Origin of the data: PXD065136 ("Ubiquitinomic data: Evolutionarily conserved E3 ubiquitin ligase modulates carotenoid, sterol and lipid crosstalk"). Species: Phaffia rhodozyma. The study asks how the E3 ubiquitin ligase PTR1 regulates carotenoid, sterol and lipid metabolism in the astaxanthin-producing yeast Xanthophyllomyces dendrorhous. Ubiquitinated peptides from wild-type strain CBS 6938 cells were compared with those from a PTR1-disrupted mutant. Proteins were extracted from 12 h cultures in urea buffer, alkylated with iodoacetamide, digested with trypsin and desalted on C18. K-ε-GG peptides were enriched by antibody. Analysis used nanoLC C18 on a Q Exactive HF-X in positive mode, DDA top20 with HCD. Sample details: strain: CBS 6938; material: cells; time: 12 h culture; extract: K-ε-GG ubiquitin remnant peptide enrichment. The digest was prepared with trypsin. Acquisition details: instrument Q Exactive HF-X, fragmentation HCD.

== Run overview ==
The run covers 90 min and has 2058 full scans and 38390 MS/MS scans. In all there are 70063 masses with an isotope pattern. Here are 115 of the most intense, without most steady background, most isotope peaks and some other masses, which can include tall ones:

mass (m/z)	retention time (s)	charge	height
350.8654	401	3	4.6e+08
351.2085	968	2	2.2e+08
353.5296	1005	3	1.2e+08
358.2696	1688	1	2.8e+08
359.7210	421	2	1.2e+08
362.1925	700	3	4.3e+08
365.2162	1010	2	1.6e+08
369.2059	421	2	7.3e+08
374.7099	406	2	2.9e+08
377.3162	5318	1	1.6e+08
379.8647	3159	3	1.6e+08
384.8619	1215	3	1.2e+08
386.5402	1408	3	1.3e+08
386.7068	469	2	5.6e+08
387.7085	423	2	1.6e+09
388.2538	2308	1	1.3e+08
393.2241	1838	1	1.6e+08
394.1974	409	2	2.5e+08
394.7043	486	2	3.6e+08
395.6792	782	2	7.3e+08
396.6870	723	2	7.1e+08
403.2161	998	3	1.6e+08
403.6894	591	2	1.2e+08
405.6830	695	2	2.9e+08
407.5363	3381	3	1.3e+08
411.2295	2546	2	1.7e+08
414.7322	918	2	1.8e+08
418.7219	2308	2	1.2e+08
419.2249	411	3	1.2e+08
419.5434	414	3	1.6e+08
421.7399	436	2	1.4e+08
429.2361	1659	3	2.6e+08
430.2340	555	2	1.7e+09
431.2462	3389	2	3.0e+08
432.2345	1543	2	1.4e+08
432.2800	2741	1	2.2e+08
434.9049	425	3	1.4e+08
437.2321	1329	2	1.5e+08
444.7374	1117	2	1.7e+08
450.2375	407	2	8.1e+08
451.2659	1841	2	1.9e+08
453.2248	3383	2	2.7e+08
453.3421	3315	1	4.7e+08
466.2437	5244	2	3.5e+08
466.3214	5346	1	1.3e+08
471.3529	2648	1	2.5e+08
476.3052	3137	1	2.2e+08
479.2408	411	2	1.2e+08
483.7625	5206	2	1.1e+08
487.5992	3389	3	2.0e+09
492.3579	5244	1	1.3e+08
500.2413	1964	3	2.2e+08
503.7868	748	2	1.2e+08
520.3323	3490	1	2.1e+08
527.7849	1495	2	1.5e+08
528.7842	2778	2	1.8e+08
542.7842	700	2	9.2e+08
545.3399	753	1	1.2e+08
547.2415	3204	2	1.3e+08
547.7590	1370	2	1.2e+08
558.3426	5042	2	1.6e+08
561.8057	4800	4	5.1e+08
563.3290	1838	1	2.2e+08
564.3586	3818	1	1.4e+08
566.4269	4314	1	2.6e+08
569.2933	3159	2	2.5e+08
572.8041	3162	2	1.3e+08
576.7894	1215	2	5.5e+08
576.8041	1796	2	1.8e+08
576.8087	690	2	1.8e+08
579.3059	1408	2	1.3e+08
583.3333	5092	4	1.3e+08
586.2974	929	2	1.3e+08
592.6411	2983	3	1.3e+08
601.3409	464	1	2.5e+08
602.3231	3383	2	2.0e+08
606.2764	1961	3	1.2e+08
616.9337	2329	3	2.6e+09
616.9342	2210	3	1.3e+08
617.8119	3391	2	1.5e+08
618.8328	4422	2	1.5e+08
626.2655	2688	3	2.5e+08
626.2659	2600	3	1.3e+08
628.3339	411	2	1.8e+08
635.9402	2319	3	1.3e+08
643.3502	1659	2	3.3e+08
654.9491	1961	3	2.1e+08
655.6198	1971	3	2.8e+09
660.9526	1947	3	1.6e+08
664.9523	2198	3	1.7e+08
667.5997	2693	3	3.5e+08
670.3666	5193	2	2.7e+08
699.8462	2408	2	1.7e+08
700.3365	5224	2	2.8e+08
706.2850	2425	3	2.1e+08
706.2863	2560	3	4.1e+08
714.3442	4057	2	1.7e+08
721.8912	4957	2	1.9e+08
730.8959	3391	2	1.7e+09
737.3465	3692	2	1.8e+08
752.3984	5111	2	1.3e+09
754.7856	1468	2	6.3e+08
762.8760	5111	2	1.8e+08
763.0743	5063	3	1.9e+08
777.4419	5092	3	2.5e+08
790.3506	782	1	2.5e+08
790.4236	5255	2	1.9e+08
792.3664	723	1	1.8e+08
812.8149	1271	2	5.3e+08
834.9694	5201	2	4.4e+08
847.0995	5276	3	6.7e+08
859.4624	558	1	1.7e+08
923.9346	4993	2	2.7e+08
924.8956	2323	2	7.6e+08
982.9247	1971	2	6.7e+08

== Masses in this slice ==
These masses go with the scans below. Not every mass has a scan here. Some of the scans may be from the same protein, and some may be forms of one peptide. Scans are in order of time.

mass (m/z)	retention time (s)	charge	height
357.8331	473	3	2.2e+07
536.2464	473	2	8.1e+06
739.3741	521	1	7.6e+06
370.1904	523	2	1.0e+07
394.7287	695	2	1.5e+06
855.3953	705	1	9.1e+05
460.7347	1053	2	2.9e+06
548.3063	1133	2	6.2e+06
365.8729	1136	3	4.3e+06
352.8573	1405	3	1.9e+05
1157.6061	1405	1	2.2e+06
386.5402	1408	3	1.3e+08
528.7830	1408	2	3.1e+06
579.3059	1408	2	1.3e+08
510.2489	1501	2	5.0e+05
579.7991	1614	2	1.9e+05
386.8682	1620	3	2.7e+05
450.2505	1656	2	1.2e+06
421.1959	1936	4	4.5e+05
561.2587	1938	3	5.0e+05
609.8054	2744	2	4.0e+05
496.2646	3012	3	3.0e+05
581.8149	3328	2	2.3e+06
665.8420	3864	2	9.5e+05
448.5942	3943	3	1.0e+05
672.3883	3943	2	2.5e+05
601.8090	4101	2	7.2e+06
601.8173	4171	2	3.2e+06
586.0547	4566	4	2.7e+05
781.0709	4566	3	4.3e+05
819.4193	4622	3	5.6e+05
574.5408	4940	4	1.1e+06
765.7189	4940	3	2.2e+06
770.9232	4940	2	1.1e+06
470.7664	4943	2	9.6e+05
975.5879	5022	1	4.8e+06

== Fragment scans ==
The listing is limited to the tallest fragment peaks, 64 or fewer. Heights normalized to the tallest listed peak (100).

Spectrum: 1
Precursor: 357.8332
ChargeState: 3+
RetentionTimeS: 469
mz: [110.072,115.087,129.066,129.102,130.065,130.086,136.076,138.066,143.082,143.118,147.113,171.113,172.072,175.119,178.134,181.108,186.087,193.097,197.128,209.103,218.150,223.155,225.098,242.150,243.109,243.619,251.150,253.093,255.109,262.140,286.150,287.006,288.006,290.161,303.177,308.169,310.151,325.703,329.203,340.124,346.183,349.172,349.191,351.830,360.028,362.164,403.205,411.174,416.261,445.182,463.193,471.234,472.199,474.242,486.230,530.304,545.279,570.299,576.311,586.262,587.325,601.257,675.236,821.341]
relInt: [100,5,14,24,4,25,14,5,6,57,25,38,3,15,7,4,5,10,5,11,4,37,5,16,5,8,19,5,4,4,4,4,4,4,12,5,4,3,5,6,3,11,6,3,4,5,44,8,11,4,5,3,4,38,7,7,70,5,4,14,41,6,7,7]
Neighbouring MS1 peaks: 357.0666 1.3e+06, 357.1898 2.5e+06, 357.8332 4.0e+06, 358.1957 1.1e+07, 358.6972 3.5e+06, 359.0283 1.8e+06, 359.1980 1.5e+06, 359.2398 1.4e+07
Fragment assignments: 147.113 y1 | 262.140 y2 | 349.172 y3 | 486.230 y4 | 243.619 y4++ | 601.257 y5 | 821.341 y7 | 411.174 y7++ | 251.150 b2 | 308.169 b3 | 471.234 b4 | 586.262 b5 | 362.164 b6++ | 463.193 b8++ | 129.102 y1-H2O | 130.086 y1-NH3 | 290.161 b3-H2O | 223.155 a2 | 351.830 p-H2O+++ | 340.124 int DHS | 110.072 imm H | 136.076 imm Y
What it could be:
1. HIGYDHSDK (very strong, 99%)

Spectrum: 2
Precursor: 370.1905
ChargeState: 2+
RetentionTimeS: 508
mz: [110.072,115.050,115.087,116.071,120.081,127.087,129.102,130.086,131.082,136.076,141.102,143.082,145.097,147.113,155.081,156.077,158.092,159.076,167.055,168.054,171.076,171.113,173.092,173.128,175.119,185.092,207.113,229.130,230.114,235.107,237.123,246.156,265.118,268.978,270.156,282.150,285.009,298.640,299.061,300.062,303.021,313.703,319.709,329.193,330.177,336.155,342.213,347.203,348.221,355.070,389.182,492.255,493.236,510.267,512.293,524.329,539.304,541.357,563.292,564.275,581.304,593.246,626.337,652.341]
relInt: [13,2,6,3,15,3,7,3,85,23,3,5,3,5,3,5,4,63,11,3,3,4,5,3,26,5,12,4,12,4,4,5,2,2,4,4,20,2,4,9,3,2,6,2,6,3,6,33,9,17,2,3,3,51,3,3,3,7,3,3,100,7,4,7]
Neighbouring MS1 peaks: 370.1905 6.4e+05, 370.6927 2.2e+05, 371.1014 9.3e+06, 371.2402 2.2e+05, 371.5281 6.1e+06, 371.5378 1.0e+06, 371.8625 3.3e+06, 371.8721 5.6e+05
Fragment assignments: 175.119 y1 | 246.156 y2 | 347.203 y3 | 510.267 y4 | 581.304 y5 | 652.341 y6 | 159.076 b2 | 230.114 b3 | 158.092 y1-NH3 | 229.130 y2-NH3 | 329.193 y3-H2O | 330.177 y3-NH3 | 492.255 y4-H2O | 493.236 y4-NH3 | 563.292 y5-H2O | 564.275 y5-NH3 | 282.150 y5-H2O++ | 131.082 a2 | 115.087 int AA-CO | 143.082 int AA | 145.097 int TA-CO | 155.081 int TA-H2O | 173.092 int TA | 207.113 int AY-CO | 235.107 int AY | 237.123 int YT-CO | 265.118 int YT | 336.155 int AYT | 136.076 imm Y
What it could be:
1. SAAYTAR (very strong, 99%)

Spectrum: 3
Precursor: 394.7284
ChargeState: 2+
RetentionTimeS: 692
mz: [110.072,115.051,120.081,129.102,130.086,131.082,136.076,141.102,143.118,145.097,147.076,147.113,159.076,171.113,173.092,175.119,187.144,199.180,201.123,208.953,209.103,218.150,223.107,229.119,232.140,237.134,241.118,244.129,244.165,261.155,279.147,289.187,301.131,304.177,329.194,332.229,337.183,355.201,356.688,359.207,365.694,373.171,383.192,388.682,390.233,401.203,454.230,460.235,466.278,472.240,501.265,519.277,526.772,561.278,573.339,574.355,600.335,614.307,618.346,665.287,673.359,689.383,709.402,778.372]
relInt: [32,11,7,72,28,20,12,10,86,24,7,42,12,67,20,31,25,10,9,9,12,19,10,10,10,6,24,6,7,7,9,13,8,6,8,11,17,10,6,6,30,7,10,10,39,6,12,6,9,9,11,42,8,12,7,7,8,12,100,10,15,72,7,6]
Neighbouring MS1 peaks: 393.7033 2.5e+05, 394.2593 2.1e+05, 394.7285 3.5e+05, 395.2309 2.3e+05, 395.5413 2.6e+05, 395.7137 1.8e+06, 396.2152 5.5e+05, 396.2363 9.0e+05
Fragment assignments: 147.113 y1 | 218.150 y2 | 289.187 y3 | 390.233 y4 | 519.277 y5 | 618.346 y6 | 689.383 y7 | 171.113 b2 | 129.102 y1-H2O | 130.086 y1-NH3 | 201.123 y2-NH3 | 501.265 y5-H2O | 600.335 y6-H2O | 143.118 a2 | 145.097 int TA-CO | 173.092 int TA | 229.119 int VE | 244.129 int TAA | 373.171 int ETAA | 401.203 int AVET
What it could be:
1. VAVETAAK (very strong, 99%)

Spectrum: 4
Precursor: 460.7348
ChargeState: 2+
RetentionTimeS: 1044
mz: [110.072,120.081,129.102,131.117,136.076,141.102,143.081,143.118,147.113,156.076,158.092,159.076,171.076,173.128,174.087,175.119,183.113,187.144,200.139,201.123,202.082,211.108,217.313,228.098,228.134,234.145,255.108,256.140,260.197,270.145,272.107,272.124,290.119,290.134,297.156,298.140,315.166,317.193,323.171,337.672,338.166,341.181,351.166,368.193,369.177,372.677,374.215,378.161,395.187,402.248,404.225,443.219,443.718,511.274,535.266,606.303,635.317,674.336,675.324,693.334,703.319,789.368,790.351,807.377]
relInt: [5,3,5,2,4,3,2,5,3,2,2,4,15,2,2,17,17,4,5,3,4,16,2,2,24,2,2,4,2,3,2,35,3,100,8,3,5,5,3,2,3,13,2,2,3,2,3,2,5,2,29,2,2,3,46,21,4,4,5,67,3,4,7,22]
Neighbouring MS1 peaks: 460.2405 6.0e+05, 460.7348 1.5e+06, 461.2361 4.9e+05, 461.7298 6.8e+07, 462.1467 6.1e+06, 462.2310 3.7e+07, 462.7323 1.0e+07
Fragment assignments: 175.119 y1 | 317.193 y3 | 404.225 y4 | 535.266 y5 | 606.303 y6 | 693.334 y7 | 807.377 y8 | 228.134 b2 | 315.166 b3 | 158.092 y1-NH3 | 338.166 y7-H2O++ | 789.368 y8-H2O | 790.351 y8-NH3 | 395.187 y8-H2O++ | 211.108 b2-NH3 | 297.156 b3-H2O | 298.140 b3-NH3 | 368.193 b4-H2O | 369.177 b4-NH3 | 200.139 a2 | 143.081 int AA | 159.076 int SA | 174.087 int NS-CO | 202.082 int NS
What it could be:
1. LNSAMSAAR (very strong, 99%)

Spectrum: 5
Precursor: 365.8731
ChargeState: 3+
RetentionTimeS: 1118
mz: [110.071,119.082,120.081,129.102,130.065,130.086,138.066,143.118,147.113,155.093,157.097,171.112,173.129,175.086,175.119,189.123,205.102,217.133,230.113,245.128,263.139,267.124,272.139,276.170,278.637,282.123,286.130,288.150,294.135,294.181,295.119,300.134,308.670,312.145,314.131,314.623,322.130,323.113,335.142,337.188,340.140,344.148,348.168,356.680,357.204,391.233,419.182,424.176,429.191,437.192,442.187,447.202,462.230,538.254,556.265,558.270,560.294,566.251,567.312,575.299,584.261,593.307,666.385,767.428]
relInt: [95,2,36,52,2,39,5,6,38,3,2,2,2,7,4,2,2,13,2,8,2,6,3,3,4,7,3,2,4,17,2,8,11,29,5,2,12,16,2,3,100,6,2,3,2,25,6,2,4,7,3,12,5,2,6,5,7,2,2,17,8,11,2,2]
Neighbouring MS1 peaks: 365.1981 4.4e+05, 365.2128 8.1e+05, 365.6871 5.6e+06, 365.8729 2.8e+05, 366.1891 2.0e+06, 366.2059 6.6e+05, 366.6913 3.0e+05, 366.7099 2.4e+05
Fragment assignments: 147.113 y1 | 567.312 y4 | 666.385 y5 | 767.428 y6 | 230.113 b2 | 129.102 y1-H2O | 130.086 y1-NH3
What it could be:
1. TQVTVEYKK (strong, 90%)

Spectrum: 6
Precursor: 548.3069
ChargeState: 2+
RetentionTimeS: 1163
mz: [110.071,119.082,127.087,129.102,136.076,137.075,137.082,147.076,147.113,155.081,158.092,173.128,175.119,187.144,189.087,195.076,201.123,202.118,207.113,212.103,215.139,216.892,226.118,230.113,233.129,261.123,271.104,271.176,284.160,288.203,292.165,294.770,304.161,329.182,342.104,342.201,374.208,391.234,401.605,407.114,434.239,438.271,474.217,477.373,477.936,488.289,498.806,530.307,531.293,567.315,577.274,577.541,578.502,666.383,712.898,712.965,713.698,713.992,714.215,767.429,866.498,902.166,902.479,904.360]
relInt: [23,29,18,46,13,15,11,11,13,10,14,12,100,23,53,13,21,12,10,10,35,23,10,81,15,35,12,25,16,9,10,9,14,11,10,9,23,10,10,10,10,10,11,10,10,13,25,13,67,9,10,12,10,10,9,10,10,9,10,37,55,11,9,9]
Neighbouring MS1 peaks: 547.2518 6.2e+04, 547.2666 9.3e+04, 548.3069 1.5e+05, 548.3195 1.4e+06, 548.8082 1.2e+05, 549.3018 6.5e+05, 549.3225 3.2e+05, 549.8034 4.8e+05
Same neutral mass as scan 5, in a different charge state. The peaks in common include that scan's b2, y1, y4, y5 and y6.
Fragment assignments: 147.113 y1 | 438.271 y3 | 567.315 y4 | 284.160 y4++ | 666.383 y5 | 767.429 y6 | 866.498 y7 | 230.113 b2 | 329.182 b3 | 129.102 y1-H2O | 212.103 b2-H2O | 202.118 a2 | 136.076 imm Y
What it could be:
1. TQVTVEYKK (very strong, 99%)

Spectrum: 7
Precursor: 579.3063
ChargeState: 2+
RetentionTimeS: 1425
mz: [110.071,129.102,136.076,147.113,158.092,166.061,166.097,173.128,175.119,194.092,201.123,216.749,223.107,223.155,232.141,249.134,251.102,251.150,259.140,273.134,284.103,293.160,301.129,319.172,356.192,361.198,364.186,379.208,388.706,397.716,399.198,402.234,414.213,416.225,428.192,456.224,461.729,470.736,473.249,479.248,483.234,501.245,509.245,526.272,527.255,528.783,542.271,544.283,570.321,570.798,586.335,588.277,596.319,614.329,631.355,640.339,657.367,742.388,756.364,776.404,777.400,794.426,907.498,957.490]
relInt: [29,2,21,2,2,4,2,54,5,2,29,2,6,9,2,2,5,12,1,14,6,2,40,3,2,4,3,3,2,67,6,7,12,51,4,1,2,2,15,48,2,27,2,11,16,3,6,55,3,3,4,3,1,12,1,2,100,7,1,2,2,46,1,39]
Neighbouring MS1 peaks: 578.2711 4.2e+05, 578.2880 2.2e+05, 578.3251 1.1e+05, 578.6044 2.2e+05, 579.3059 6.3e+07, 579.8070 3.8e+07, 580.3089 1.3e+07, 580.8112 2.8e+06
Fragment assignments: 175.119 y1 | 232.141 y2 | 319.172 y3 | 416.225 y4 | 544.283 y5 | 657.367 y6 | 794.426 y7 | 397.716 y7++ | 957.490 y8 | 479.248 y8++ | 528.783 y9++ | 201.123 b2 | 364.186 b3 | 501.245 b4 | 614.329 b5 | 742.388 b6 | 158.092 y1-NH3 | 399.198 y4-NH3 | 526.272 y5-H2O | 527.255 y5-NH3 | 640.339 y6-NH3 | 777.400 y7-NH3 | 470.736 y8-NH3++ | 483.234 b4-H2O | 596.319 b5-H2O | 173.128 a2 | 473.249 a4 | 586.335 a5 | 570.798 p-NH3++ | 223.155 int HI-CO | 251.150 int HI | 273.134 int YH-CO | 301.129 int YH | 379.208 int HIQ | 414.213 int YHI | 542.271 int YHIQ | 110.071 imm H | 136.076 imm Y
What it could be:
1. TVYHIQPSGR (very strong, 99%)

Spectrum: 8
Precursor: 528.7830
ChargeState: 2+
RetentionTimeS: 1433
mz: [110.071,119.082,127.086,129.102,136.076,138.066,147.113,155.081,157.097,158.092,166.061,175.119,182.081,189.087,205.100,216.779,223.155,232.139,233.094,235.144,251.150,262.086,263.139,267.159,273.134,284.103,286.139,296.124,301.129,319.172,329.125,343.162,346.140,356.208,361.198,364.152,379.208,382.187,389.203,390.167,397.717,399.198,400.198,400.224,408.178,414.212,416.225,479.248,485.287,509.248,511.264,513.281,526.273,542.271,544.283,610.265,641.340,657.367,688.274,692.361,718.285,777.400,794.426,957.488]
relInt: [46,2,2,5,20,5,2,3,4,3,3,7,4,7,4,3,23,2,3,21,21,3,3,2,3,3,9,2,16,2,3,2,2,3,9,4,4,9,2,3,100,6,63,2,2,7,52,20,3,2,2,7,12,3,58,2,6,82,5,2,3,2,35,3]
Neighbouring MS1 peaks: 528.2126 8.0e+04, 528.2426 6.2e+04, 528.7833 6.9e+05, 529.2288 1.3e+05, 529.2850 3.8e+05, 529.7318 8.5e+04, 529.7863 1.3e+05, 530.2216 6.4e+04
Relative to scan 7, this peptide measures about 101.05 Da lighter. The two peak together, so the shorter may have broken off the longer in the ion source. Shared peaks include that scan's y3, y4, y5, y6, y7, y7++, y8 and y8++. Shifted by that mass: that scan's b3 to 263.139 (b2 here), b4 to 400.198 (b3 here), b5 to 513.281 (b4 here), b6 to 641.340 (b5 here).
Fragment assignments: 175.119 y1 | 232.139 y2 | 319.172 y3 | 416.225 y4 | 544.283 y5 | 657.367 y6 | 794.426 y7 | 397.717 y7++ | 957.488 y8 | 479.248 y8++ | 263.139 b2 | 400.198 b3 | 513.281 b4 | 641.340 b5 | 158.092 y1-NH3 | 399.198 y4-NH3 | 526.273 y5-H2O | 777.400 y7-NH3 | 389.203 y7-NH3++ | 382.187 b3-H2O | 235.144 a2 | 485.287 a4 | 223.155 int HI-CO | 251.150 int HI | 273.134 int YH-CO | 301.129 int YH | 379.208 int HIQ | 414.212 int YHI | 542.271 int YHIQ | 110.071 imm H | 136.076 imm Y
What it could be:
1. VYHIQPSGR (very strong, 99%)

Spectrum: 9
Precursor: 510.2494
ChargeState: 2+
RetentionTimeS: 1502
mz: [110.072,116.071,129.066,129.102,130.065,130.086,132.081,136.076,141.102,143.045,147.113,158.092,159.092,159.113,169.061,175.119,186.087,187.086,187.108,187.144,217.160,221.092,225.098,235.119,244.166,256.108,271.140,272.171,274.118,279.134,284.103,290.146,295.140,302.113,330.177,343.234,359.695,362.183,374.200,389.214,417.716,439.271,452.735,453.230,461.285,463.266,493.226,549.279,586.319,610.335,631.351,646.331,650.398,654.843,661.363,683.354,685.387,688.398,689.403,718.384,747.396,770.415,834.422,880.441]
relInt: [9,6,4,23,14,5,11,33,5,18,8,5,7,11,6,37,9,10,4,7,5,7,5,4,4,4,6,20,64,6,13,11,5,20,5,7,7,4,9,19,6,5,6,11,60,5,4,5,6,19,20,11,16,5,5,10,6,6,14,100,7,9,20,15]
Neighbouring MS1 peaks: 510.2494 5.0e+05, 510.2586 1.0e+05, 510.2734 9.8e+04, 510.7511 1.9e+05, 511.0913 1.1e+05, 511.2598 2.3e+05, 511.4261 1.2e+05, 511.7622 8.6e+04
Fragment assignments: 175.119 y1 | 290.146 y2 | 389.214 y3 | 631.351 y4 | 718.384 y5 | 359.695 y5++ | 452.735 y6++ | 302.113 b2 | 158.092 y1-NH3 | 284.103 b2-H2O | 274.118 a2 | 159.092 imm W
What it could be:
1. DWSK(+114.04)VDR (strong, 95%)

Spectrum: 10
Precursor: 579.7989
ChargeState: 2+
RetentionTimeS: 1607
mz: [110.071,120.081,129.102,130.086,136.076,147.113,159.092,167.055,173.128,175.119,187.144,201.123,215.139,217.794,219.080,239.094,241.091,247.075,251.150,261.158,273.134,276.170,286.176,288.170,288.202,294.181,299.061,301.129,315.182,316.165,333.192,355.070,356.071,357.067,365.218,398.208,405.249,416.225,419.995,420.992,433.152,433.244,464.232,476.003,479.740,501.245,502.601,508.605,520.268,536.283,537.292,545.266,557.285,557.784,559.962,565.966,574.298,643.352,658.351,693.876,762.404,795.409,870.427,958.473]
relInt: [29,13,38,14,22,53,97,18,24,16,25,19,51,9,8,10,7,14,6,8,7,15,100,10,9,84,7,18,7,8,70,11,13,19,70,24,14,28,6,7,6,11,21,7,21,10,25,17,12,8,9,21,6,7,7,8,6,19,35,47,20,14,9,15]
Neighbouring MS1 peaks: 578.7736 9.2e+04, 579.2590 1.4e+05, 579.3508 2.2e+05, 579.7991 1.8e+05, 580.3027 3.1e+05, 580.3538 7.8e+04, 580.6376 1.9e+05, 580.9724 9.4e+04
Against scan 7, this peptide measures about 0.99 Da heavier. Recurring here: scan 7's b2, b4, y1 and y4. Shifted by that mass, divided by the ion's charge: that scan's y5 to 545.266, y6 to 658.351, y7 to 795.409, y7++ to 398.208, y8 to 958.473.
Fragment assignments: 175.119 y1 | 416.225 y4 | 545.266 y5 | 273.134 y5++ | 658.351 y6 | 795.409 y7 | 398.208 y7++ | 958.473 y8 | 479.740 y8++ | 201.123 b2 | 501.245 b4 | 464.232 b8++ | 520.268 y9-H2O++ | 173.128 a2 | 110.071 imm H | 136.076 imm Y
What it could be:
1. TVYHIQ(+0.98)PSGR (very strong, 99%)

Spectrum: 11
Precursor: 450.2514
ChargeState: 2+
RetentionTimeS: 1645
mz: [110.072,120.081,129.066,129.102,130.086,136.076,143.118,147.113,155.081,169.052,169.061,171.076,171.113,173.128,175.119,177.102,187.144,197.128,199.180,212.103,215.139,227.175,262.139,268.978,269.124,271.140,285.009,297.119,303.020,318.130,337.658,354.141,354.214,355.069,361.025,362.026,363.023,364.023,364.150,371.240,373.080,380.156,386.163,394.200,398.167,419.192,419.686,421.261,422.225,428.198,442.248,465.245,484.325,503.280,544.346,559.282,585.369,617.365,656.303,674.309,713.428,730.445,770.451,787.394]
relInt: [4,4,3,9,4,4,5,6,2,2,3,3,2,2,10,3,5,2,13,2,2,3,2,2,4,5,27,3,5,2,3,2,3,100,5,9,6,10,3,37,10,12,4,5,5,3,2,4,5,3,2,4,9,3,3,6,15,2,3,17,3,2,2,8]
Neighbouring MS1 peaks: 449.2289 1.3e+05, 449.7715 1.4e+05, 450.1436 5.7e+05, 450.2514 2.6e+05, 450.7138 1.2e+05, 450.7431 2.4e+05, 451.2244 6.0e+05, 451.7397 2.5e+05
Fragment assignments: 175.119 y1 | 371.240 y3 | 484.325 y4 | 585.369 y5 | 713.428 y7 | 770.451 y8 | 354.214 y3-NH3 | 169.061 b2-H2O | 297.119 b4-H2O | 398.167 b5-H2O
What it could be:
1. EGGATIPVR (very strong, 99%)

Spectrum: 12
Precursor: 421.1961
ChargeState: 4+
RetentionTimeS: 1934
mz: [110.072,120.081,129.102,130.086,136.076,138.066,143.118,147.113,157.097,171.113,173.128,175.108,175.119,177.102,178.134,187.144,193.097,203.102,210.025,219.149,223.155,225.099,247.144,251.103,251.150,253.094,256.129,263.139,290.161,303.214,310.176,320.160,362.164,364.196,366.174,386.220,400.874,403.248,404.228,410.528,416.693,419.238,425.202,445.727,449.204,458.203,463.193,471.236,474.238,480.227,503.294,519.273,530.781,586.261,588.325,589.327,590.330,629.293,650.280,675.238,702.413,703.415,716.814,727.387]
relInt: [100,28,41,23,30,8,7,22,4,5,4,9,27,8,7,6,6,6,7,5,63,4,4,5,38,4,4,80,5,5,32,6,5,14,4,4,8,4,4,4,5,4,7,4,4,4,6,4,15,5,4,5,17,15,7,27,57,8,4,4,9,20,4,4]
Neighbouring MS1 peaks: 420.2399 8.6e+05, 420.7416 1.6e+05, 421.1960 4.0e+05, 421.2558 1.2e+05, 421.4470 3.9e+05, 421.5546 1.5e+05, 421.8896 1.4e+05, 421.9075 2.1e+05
Relative to scan 1, the neutral mass is about 610.28 Da heavier. Shared peaks include scan 1's b2, b4, b5, b6++, b8++ and y1.
Fragment assignments: 147.113 y1 | 310.176 y2 | 425.202 y3 | 629.293 y5 | 480.227 y8++ | 366.174 y9+++ | 251.150 b2 | 471.236 b4 | 586.261 b5 | 362.164 b6++ | 463.193 b8++ | 458.203 b12+++ | 129.102 y1-H2O | 130.086 y1-NH3 | 290.161 b3-H2O | 223.155 a2 | 416.693 p-H2O++++ | 143.118 int IG-CO | 171.113 int IG | 225.099 int HS | 253.094 int DH | 449.204 int IGYD | 110.072 imm H | 120.081 imm F | 136.076 imm Y
What it could be:
1. HIGYDHSDKGFDYK (very strong, 99%)

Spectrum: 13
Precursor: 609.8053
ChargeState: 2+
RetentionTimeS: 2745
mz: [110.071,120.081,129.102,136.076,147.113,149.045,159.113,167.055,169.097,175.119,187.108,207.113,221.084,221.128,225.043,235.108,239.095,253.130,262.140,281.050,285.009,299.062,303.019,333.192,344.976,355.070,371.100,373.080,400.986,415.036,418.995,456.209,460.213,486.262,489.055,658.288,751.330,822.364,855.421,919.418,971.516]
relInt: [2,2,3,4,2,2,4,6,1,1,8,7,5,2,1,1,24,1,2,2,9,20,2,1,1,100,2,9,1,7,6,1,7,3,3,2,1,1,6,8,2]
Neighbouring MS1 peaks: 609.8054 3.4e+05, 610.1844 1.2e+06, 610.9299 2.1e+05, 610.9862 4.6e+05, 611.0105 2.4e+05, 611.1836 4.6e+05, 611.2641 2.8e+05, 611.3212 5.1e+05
Fragment assignments: 147.113 y1 | 262.140 y2 | 751.330 y6 | 822.364 y7 | 919.418 y8 | 460.213 y8++ | 187.108 b2 | 129.102 y1-H2O | 855.421 y8-CH4SO | 169.097 b2-H2O | 159.113 a2
What it could be:
1. SVIPANM(+15.99)LDDK (strong, 90%)

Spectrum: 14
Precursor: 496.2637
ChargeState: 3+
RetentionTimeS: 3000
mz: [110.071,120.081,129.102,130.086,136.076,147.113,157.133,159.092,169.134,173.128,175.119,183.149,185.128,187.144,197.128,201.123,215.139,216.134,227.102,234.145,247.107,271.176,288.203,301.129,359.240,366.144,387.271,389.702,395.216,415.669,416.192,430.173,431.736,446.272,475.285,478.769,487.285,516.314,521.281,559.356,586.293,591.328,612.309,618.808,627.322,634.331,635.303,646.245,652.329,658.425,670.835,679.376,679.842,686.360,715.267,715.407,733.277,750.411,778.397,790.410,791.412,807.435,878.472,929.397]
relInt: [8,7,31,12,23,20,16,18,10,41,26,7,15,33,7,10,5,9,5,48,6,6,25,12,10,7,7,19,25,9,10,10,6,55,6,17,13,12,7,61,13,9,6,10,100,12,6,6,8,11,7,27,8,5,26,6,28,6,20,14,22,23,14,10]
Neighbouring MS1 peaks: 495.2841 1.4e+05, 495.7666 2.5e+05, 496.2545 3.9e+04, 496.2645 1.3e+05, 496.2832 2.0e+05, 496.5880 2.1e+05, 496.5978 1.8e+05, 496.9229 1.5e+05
Fragment assignments: 147.113 y1 | 234.145 y2 | 715.407 y6 | 416.192 b4 | 586.293 b6 | 521.281 b9++ | 627.322 b11++ | 670.835 b12++ | 129.102 y1-H2O | 130.086 y1-NH3 | 216.134 y2-H2O | 618.808 b11-NH3++ | 159.092 imm W
What it could be:
1. RDGSLGWLRPDSK (very strong, 99%)

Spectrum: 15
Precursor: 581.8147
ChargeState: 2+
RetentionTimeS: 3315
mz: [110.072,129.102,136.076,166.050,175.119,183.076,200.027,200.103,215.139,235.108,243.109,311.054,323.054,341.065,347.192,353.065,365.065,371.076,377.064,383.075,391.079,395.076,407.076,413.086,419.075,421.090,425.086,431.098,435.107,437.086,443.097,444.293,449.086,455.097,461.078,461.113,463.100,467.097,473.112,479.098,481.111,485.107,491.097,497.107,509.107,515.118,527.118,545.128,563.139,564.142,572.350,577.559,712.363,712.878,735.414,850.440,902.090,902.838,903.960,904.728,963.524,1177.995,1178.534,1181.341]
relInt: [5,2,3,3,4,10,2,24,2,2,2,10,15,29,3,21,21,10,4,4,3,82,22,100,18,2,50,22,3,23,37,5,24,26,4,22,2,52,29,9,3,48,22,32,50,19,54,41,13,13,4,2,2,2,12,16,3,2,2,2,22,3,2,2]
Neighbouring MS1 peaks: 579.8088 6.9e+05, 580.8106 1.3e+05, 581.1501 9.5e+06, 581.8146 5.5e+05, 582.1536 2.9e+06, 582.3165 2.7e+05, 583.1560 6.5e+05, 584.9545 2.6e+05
Fragment assignments: 175.119 y1 | 444.293 y4 | 572.350 y5 | 735.414 y6 | 850.440 y7 | 963.524 y8 | 200.103 b2 | 183.076 b2-NH3 | 136.076 imm Y
What it could be:
1. AQIDYQAVVR (strong, 90%)

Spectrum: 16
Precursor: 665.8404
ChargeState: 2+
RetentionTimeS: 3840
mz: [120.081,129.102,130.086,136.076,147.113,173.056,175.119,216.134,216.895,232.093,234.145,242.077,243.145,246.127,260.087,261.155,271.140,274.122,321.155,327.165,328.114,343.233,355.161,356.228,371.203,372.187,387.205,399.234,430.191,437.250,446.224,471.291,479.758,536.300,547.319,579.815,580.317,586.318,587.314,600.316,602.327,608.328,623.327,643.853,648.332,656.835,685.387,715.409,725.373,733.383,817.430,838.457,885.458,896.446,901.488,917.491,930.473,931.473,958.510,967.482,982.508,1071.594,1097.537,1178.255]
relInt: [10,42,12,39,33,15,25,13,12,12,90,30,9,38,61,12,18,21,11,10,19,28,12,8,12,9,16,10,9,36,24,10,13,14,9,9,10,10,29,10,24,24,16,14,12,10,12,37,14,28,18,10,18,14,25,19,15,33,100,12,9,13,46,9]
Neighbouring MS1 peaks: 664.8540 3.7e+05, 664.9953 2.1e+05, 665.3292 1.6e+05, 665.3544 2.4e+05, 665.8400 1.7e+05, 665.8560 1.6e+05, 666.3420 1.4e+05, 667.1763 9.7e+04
Relative to scan 14, this peptide measures about 156.10 Da lighter. Shared peaks include scan 14's y1, y2 and y6. Moved by the same mass: that scan's b4 to 260.087 (b3 here), b6 to 430.191 (b5 here).
Fragment assignments: 147.113 y1 | 234.145 y2 | 446.224 y4 | 602.327 y5 | 715.409 y6 | 901.488 y7 | 958.510 y8 | 479.758 y8++ | 1071.594 y9 | 536.300 y9++ | 579.815 y10++ | 608.328 y11++ | 173.056 b2 | 260.087 b3 | 430.191 b5 | 885.458 b8 | 982.508 b9 | 1097.537 b10 | 129.102 y1-H2O | 130.086 y1-NH3 | 216.134 y2-H2O | 242.077 b3-H2O | 355.161 b4-H2O | 232.093 a3 | 656.835 p-H2O++ | 580.317 y10++ M+1
What it could be:
1. DGSLGWLRPDSK (very strong, 99%)

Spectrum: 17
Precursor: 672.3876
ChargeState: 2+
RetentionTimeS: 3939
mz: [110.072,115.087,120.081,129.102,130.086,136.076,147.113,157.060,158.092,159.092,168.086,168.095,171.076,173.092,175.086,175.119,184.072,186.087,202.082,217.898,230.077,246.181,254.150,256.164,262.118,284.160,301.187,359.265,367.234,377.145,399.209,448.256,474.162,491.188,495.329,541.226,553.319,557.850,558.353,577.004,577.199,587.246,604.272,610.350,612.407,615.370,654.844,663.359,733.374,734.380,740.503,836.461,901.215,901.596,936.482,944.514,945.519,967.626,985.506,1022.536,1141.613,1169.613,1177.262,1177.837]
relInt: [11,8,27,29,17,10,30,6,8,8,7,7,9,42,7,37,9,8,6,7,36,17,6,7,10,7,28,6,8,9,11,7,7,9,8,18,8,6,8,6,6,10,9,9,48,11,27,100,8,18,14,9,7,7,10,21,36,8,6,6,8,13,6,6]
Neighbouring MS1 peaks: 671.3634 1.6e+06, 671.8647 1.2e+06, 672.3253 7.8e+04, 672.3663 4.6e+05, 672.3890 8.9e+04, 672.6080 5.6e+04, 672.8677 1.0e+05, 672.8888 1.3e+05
Fragment assignments: 147.113 y1 | 246.181 y2 | 359.265 y3 | 612.407 y6 | 740.503 y7 | 967.626 y9 | 557.850 y10++ | 615.370 y11++ | 230.077 b2 | 377.145 b3 | 491.188 b4 | 604.272 b5 | 985.506 b9 | 129.102 y1-H2O | 130.086 y1-NH3 | 474.162 b4-NH3 | 587.246 b5-NH3 | 202.082 a2 | 254.150 int PGV | 367.234 int PGVI | 120.081 imm F | 558.353 y10++ M+1
What it could be:
1. NN(+0.98)FNLKPGVIVK (strong, 90%)
2. N(+0.98)NFNLKPGVIVK (very weak, 10%)
These differ only in where the modification sits.

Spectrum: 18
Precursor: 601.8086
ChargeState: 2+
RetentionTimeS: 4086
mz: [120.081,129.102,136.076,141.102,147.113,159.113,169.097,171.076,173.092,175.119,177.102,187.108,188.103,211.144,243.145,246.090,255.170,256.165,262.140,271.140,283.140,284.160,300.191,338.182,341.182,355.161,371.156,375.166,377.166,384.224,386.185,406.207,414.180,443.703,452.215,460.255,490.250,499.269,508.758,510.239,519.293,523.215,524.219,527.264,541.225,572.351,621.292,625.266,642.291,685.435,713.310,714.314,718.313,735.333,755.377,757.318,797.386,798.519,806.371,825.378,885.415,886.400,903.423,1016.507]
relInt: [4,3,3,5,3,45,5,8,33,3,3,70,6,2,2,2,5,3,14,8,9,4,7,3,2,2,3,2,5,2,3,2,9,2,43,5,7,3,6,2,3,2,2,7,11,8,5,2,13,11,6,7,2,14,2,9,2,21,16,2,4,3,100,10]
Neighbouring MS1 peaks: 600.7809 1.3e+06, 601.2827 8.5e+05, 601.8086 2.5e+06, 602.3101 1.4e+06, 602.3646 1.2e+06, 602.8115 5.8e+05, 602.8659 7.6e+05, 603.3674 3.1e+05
Compared with scan 13, this peptide measures about 15.99 Da lighter. Recurring here: that scan's b2, y1 and y2. Moved by the same mass, divided by the ion's charge: that scan's y6 to 735.333, y7 to 806.371, y8 to 903.423, y8++ to 452.215.
Fragment assignments: 147.113 y1 | 262.140 y2 | 377.166 y3 | 490.250 y4 | 621.292 y5 | 735.333 y6 | 806.371 y7 | 903.423 y8 | 452.215 y8++ | 1016.507 y9 | 508.758 y9++ | 187.108 b2 | 300.191 b3 | 129.102 y1-H2O | 718.313 y6-NH3 | 885.415 y8-H2O | 886.400 y8-NH3 | 443.703 y8-NH3++ | 169.097 b2-H2O | 159.113 a2 | 211.144 int IP | 246.090 int NM | 283.140 int PAN | 414.180 int PANM | 527.264 int PANML | 642.291 int PANMLD
What it could be:
1. SVIPANMLDDK (very strong, 99%)

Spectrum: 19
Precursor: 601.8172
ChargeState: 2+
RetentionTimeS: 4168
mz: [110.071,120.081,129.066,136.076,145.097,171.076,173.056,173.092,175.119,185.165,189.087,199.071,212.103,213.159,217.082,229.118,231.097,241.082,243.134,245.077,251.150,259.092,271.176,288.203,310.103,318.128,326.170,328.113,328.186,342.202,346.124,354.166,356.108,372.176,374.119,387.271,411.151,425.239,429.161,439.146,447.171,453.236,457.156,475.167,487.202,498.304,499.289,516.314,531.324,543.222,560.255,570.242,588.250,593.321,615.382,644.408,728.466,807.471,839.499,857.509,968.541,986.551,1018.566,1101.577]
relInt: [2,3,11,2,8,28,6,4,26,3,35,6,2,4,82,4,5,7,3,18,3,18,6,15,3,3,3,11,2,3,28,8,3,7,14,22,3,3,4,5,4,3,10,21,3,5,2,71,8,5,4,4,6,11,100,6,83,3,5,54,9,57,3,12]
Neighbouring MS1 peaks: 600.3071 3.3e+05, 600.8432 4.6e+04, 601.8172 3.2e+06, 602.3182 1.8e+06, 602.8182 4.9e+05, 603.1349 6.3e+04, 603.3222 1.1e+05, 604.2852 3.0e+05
Fragment assignments: 175.119 y1 | 288.203 y2 | 387.271 y3 | 516.314 y4 | 615.382 y5 | 728.466 y6 | 857.509 y7 | 986.551 y8 | 1101.577 y9 | 217.082 b2 | 346.124 b3 | 475.167 b4 | 588.250 b5 | 271.176 y2-NH3 | 498.304 y4-H2O | 499.289 y4-NH3 | 839.499 y7-H2O | 968.541 y8-H2O | 199.071 b2-H2O | 328.113 b3-H2O | 457.156 b4-H2O | 570.242 b5-H2O | 189.087 a2 | 318.128 a3 | 447.171 a4 | 560.255 a5 | 185.165 int LV-CO | 213.159 int LV | 229.118 int VE | 231.097 int EE-CO | 241.082 int EE-H2O | 243.134 int EL | 245.077 int DE | 259.092 int EE | 328.186 int VEV | 342.202 int ELV | 354.166 int EEL-H2O | 356.108 int DEE-H2O | 372.176 int EEL | 374.119 int DEE | 487.202 int DEEL
What it could be:
1. TDEELVEVIR (very strong, 99%)
Probable second peptide in the scan: QGPNYIGSLVR (2+), giving 531.324 y5 | 644.408 y6 | 807.471 y7 | 1018.566 y9

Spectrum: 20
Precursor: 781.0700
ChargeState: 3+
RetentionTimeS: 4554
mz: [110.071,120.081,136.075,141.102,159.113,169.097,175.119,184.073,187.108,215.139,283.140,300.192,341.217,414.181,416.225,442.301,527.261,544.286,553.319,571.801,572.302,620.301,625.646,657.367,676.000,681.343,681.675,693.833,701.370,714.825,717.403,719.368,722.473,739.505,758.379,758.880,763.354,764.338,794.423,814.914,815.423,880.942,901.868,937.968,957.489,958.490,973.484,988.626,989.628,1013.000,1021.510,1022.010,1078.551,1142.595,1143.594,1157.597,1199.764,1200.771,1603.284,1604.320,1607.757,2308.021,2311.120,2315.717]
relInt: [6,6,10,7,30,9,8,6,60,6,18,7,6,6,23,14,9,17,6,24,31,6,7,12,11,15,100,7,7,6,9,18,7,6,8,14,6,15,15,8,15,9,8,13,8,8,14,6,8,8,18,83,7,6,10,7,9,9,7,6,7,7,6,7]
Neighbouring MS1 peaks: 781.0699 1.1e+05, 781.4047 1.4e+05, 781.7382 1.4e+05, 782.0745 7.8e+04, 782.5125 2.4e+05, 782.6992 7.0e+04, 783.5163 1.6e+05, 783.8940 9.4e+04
Against scan 18, this peptide measures about 1138.59 Da heavier. Shared peaks include that scan's b2 and b3. Moved by the same mass, divided by the ion's charge: that scan's y8++ to 1021.510 (y18++ here).
Fragment assignments: 175.119 y1 | 416.225 y4 | 544.286 y5 | 657.367 y6 | 794.423 y7 | 957.489 y8 | 1157.597 y10 | 758.379 y13++ | 1021.510 y18++ | 681.343 y18+++ | 187.108 b2 | 300.192 b3 | 527.261 y5-NH3 | 1013.000 y18-NH3++ | 169.097 b2-H2O | 159.113 a2 | 283.140 int PAN | 414.181 int PANM | 110.071 imm H | 136.075 imm Y | 758.880 y13++ M+1 | 958.490 y8 M+1
What it could be:
1. SVIPANMLDDKTVYHIQPSGR (very strong, 99%)

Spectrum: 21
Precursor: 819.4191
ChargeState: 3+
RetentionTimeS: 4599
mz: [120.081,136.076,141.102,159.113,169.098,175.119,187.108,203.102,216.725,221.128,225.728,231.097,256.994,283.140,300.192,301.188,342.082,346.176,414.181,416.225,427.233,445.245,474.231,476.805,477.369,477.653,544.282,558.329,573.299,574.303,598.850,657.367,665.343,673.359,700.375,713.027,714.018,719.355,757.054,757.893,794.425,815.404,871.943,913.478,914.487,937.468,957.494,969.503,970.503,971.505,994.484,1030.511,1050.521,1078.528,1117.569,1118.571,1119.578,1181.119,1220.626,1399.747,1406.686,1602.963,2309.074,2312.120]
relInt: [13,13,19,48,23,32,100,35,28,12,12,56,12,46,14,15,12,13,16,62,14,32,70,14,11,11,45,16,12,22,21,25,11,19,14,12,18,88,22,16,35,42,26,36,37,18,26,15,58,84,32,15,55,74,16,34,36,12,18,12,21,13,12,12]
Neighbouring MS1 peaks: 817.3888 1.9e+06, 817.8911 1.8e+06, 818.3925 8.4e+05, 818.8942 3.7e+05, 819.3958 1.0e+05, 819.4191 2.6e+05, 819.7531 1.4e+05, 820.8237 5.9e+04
Fragment assignments: 175.119 y1 | 416.225 y4 | 544.282 y5 | 657.367 y6 | 794.425 y7 | 957.494 y8 | 1399.747 y11 | 700.375 y11++ | 757.893 y12++ | 815.404 y13++ | 871.943 y14++ | 937.468 y15++ | 994.484 y16++ | 1078.528 y18++ | 719.355 y18+++ | 757.054 y19+++ | 187.108 b2 | 300.192 b3 | 169.098 b2-H2O | 159.113 a2 | 283.140 int PAN | 414.181 int PANM | 136.076 imm Y
What it could be:
1. SVIPANMLDDK(+114.04)TVYHIQPSGR as its M+1 isotope (very strong, 99%)

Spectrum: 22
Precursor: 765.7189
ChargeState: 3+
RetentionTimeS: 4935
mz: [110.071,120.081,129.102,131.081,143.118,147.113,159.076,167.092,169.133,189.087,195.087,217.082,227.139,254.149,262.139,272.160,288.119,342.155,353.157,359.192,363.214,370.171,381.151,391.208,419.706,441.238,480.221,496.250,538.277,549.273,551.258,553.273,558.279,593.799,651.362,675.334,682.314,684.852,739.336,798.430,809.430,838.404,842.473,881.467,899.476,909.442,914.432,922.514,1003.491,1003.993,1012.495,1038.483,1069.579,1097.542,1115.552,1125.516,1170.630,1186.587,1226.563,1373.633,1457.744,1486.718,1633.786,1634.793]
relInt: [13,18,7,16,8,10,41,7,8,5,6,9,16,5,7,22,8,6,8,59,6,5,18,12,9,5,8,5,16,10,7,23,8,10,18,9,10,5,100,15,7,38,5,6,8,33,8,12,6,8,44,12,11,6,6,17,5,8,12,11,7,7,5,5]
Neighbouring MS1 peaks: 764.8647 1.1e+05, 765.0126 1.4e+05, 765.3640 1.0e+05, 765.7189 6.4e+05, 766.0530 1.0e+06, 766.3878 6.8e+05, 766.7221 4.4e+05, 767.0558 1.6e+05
Fragment assignments: 147.113 y1 | 262.139 y2 | 359.192 y3 | 496.250 y4 | 553.273 y5 | 682.314 y6 | 739.336 y7 | 370.171 y7++ | 838.404 y8 | 419.706 y8++ | 909.442 y9 | 1038.483 y10 | 1125.516 y11 | 1226.563 y12 | 1373.633 y13 | 1486.718 y14 | 1633.786 y15 | 914.432 y17++ | 1012.495 y19++ | 675.334 y19+++ | 159.076 b2 | 272.160 b3 | 809.430 b8 | 922.514 b9 | 1069.579 b10 | 1170.630 b11 | 1457.744 b14 | 129.102 y1-H2O | 1003.491 y19-H2O++ | 254.149 b3-H2O | 684.852 b13-H2O++ | 131.081 a2 | 167.092 int GH-CO | 189.087 int TS | 195.087 int GH | 217.082 int SE | 288.119 int SEA | 342.155 int GHF | 381.151 int GEGH | 391.208 int PVGH | 538.277 int PVGHF | 651.362 int PVGHFL | 110.071 imm H | 120.081 imm F | 1003.993 y19-H2O++ M+1 | 1634.793 y15 M+1
What it could be:
1. SALPVGHFLFTSEAVGEGHPDK (very strong, 99%)

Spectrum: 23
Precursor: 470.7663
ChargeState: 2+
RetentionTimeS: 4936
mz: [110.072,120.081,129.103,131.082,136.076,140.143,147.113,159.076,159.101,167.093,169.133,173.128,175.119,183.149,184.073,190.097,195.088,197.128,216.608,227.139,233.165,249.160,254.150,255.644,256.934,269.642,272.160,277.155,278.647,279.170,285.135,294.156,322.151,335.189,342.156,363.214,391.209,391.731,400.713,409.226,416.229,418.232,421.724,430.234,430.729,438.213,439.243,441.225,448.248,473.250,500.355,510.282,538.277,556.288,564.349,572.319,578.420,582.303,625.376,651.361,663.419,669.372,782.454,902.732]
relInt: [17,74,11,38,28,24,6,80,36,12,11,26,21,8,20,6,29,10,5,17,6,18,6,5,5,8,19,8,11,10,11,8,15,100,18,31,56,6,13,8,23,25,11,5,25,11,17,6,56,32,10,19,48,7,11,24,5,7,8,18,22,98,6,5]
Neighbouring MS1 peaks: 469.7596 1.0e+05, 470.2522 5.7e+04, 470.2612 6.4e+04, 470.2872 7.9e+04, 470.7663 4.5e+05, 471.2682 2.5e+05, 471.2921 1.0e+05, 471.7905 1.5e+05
Compared with scan 22, this peptide measures about 1354.62 Da lighter. Shared peaks include scan 22's b2 and b3. Shifted by that mass, divided by the ion's charge: scan 22's y15 to 279.170 (y2 here), y19++ to 335.189 (y6++ here).
Fragment assignments: 279.170 y2 | 416.229 y3 | 473.250 y4 | 572.319 y5 | 669.372 y6 | 335.189 y6++ | 782.454 y7 | 391.731 y7++ | 159.076 b2 | 272.160 b3 | 254.150 b3-H2O | 131.082 a2 | 294.156 int VGH | 342.156 int GHF | 391.209 int PVGH | 441.225 int VGHF | 538.277 int PVGHF | 110.072 imm H | 120.081 imm F
What it could be:
1. SALPVGHFL (very strong, 99%)

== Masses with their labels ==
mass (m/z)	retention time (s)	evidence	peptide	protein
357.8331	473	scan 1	HIGYDHSDK	S-adenosylmethionine synthase (A0A0F7SXZ6)
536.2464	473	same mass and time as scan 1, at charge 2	HIGYDHSDK	S-adenosylmethionine synthase (A0A0F7SXZ6)
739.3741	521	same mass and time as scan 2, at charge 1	SAAYTAR	S-adenosylmethionine synthase (A0A0F7SXZ6)
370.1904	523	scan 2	SAAYTAR	S-adenosylmethionine synthase (A0A0F7SXZ6)
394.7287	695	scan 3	VAVETAAK	S-adenosylmethionine synthase (A0A0F7SXZ6)
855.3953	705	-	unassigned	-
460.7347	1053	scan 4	LNSAMSAAR	S-adenosylmethionine synthase (A0A0F7SXZ6)
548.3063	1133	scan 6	TQVTVEYKK	S-adenosylmethionine synthase (A0A0F7SXZ6)
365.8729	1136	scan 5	TQVTVEYKK	S-adenosylmethionine synthase (A0A0F7SXZ6)
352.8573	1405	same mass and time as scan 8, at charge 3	VYHIQPSGR	S-adenosylmethionine synthase (A0A0F7SXZ6)
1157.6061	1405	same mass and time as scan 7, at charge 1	TVYHIQPSGR	S-adenosylmethionine synthase (A0A0F7SXZ6)
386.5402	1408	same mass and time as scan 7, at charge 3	TVYHIQPSGR	S-adenosylmethionine synthase (A0A0F7SXZ6)
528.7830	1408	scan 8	VYHIQPSGR	S-adenosylmethionine synthase (A0A0F7SXZ6)
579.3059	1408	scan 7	TVYHIQPSGR	S-adenosylmethionine synthase (A0A0F7SXZ6)
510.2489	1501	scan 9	DWSK(+114.04)VDR	S-adenosylmethionine synthase (A0A0F7SXZ6)
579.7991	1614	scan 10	TVYHIQ(+0.98)PSGR	S-adenosylmethionine synthase (A0A0F7SXZ6)
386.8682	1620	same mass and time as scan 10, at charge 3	TVYHIQ(+0.98)PSGR	S-adenosylmethionine synthase (A0A0F7SXZ6)
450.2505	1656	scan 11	EGGATIPVR	S-adenosylmethionine synthase (A0A0F7SXZ6)
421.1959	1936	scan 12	HIGYDHSDKGFDYK	S-adenosylmethionine synthase (A0A0F7SXZ6)
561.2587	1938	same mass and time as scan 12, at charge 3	HIGYDHSDKGFDYK	S-adenosylmethionine synthase (A0A0F7SXZ6)
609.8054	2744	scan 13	SVIPANM(+15.99)LDDK	S-adenosylmethionine synthase (A0A0F7SXZ6)
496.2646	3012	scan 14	RDGSLGWLRPDSK	S-adenosylmethionine synthase (A0A0F7SXZ6)
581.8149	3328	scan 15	AQIDYQAVVR	S-adenosylmethionine synthase (A0A0F7SXZ6)
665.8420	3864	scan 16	DGSLGWLRPDSK	S-adenosylmethionine synthase (A0A0F7SXZ6)
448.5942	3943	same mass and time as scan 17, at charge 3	NN(+0.98)FNLKPGVIVK (site uncertain)	S-adenosylmethionine synthase (A0A0F7SXZ6)
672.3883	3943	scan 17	NN(+0.98)FNLKPGVIVK (site uncertain)	S-adenosylmethionine synthase (A0A0F7SXZ6)
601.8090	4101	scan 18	SVIPANMLDDK	S-adenosylmethionine synthase (A0A0F7SXZ6)
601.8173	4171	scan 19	TDEELVEVIR	S-adenosylmethionine synthase (A0A0F7SXZ6)
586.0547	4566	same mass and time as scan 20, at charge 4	SVIPANMLDDKTVYHIQPSGR	S-adenosylmethionine synthase (A0A0F7SXZ6)
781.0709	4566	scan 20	SVIPANMLDDKTVYHIQPSGR	S-adenosylmethionine synthase (A0A0F7SXZ6)
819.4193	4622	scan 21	SVIPANMLDDK(+114.04)TVYHIQPSGR as its M+1 isotope	S-adenosylmethionine synthase (A0A0F7SXZ6)
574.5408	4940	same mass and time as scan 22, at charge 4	SALPVGHFLFTSEAVGEGHPDK	S-adenosylmethionine synthase (A0A0F7SXZ6)
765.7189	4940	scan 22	SALPVGHFLFTSEAVGEGHPDK	S-adenosylmethionine synthase (A0A0F7SXZ6)
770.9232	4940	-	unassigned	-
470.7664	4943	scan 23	SALPVGHFL	S-adenosylmethionine synthase (A0A0F7SXZ6)
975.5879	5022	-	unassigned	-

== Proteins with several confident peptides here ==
- Scans 1, 2, 3, 4, 5, 6, 7, 8, 9, 10, 11, 12, 13, 14, 15, 16, 17, 18, 19, 20, 21, 22 and 23: 19 peptides of S-adenosylmethionine synthase (A0A0F7SXZ6, Phaffia rhodozyma). These scans cover residues 8-29, 51-58, 72-81, 86-99, 156-195, 225-245, 282-295 and 337-358 of its 391 residues.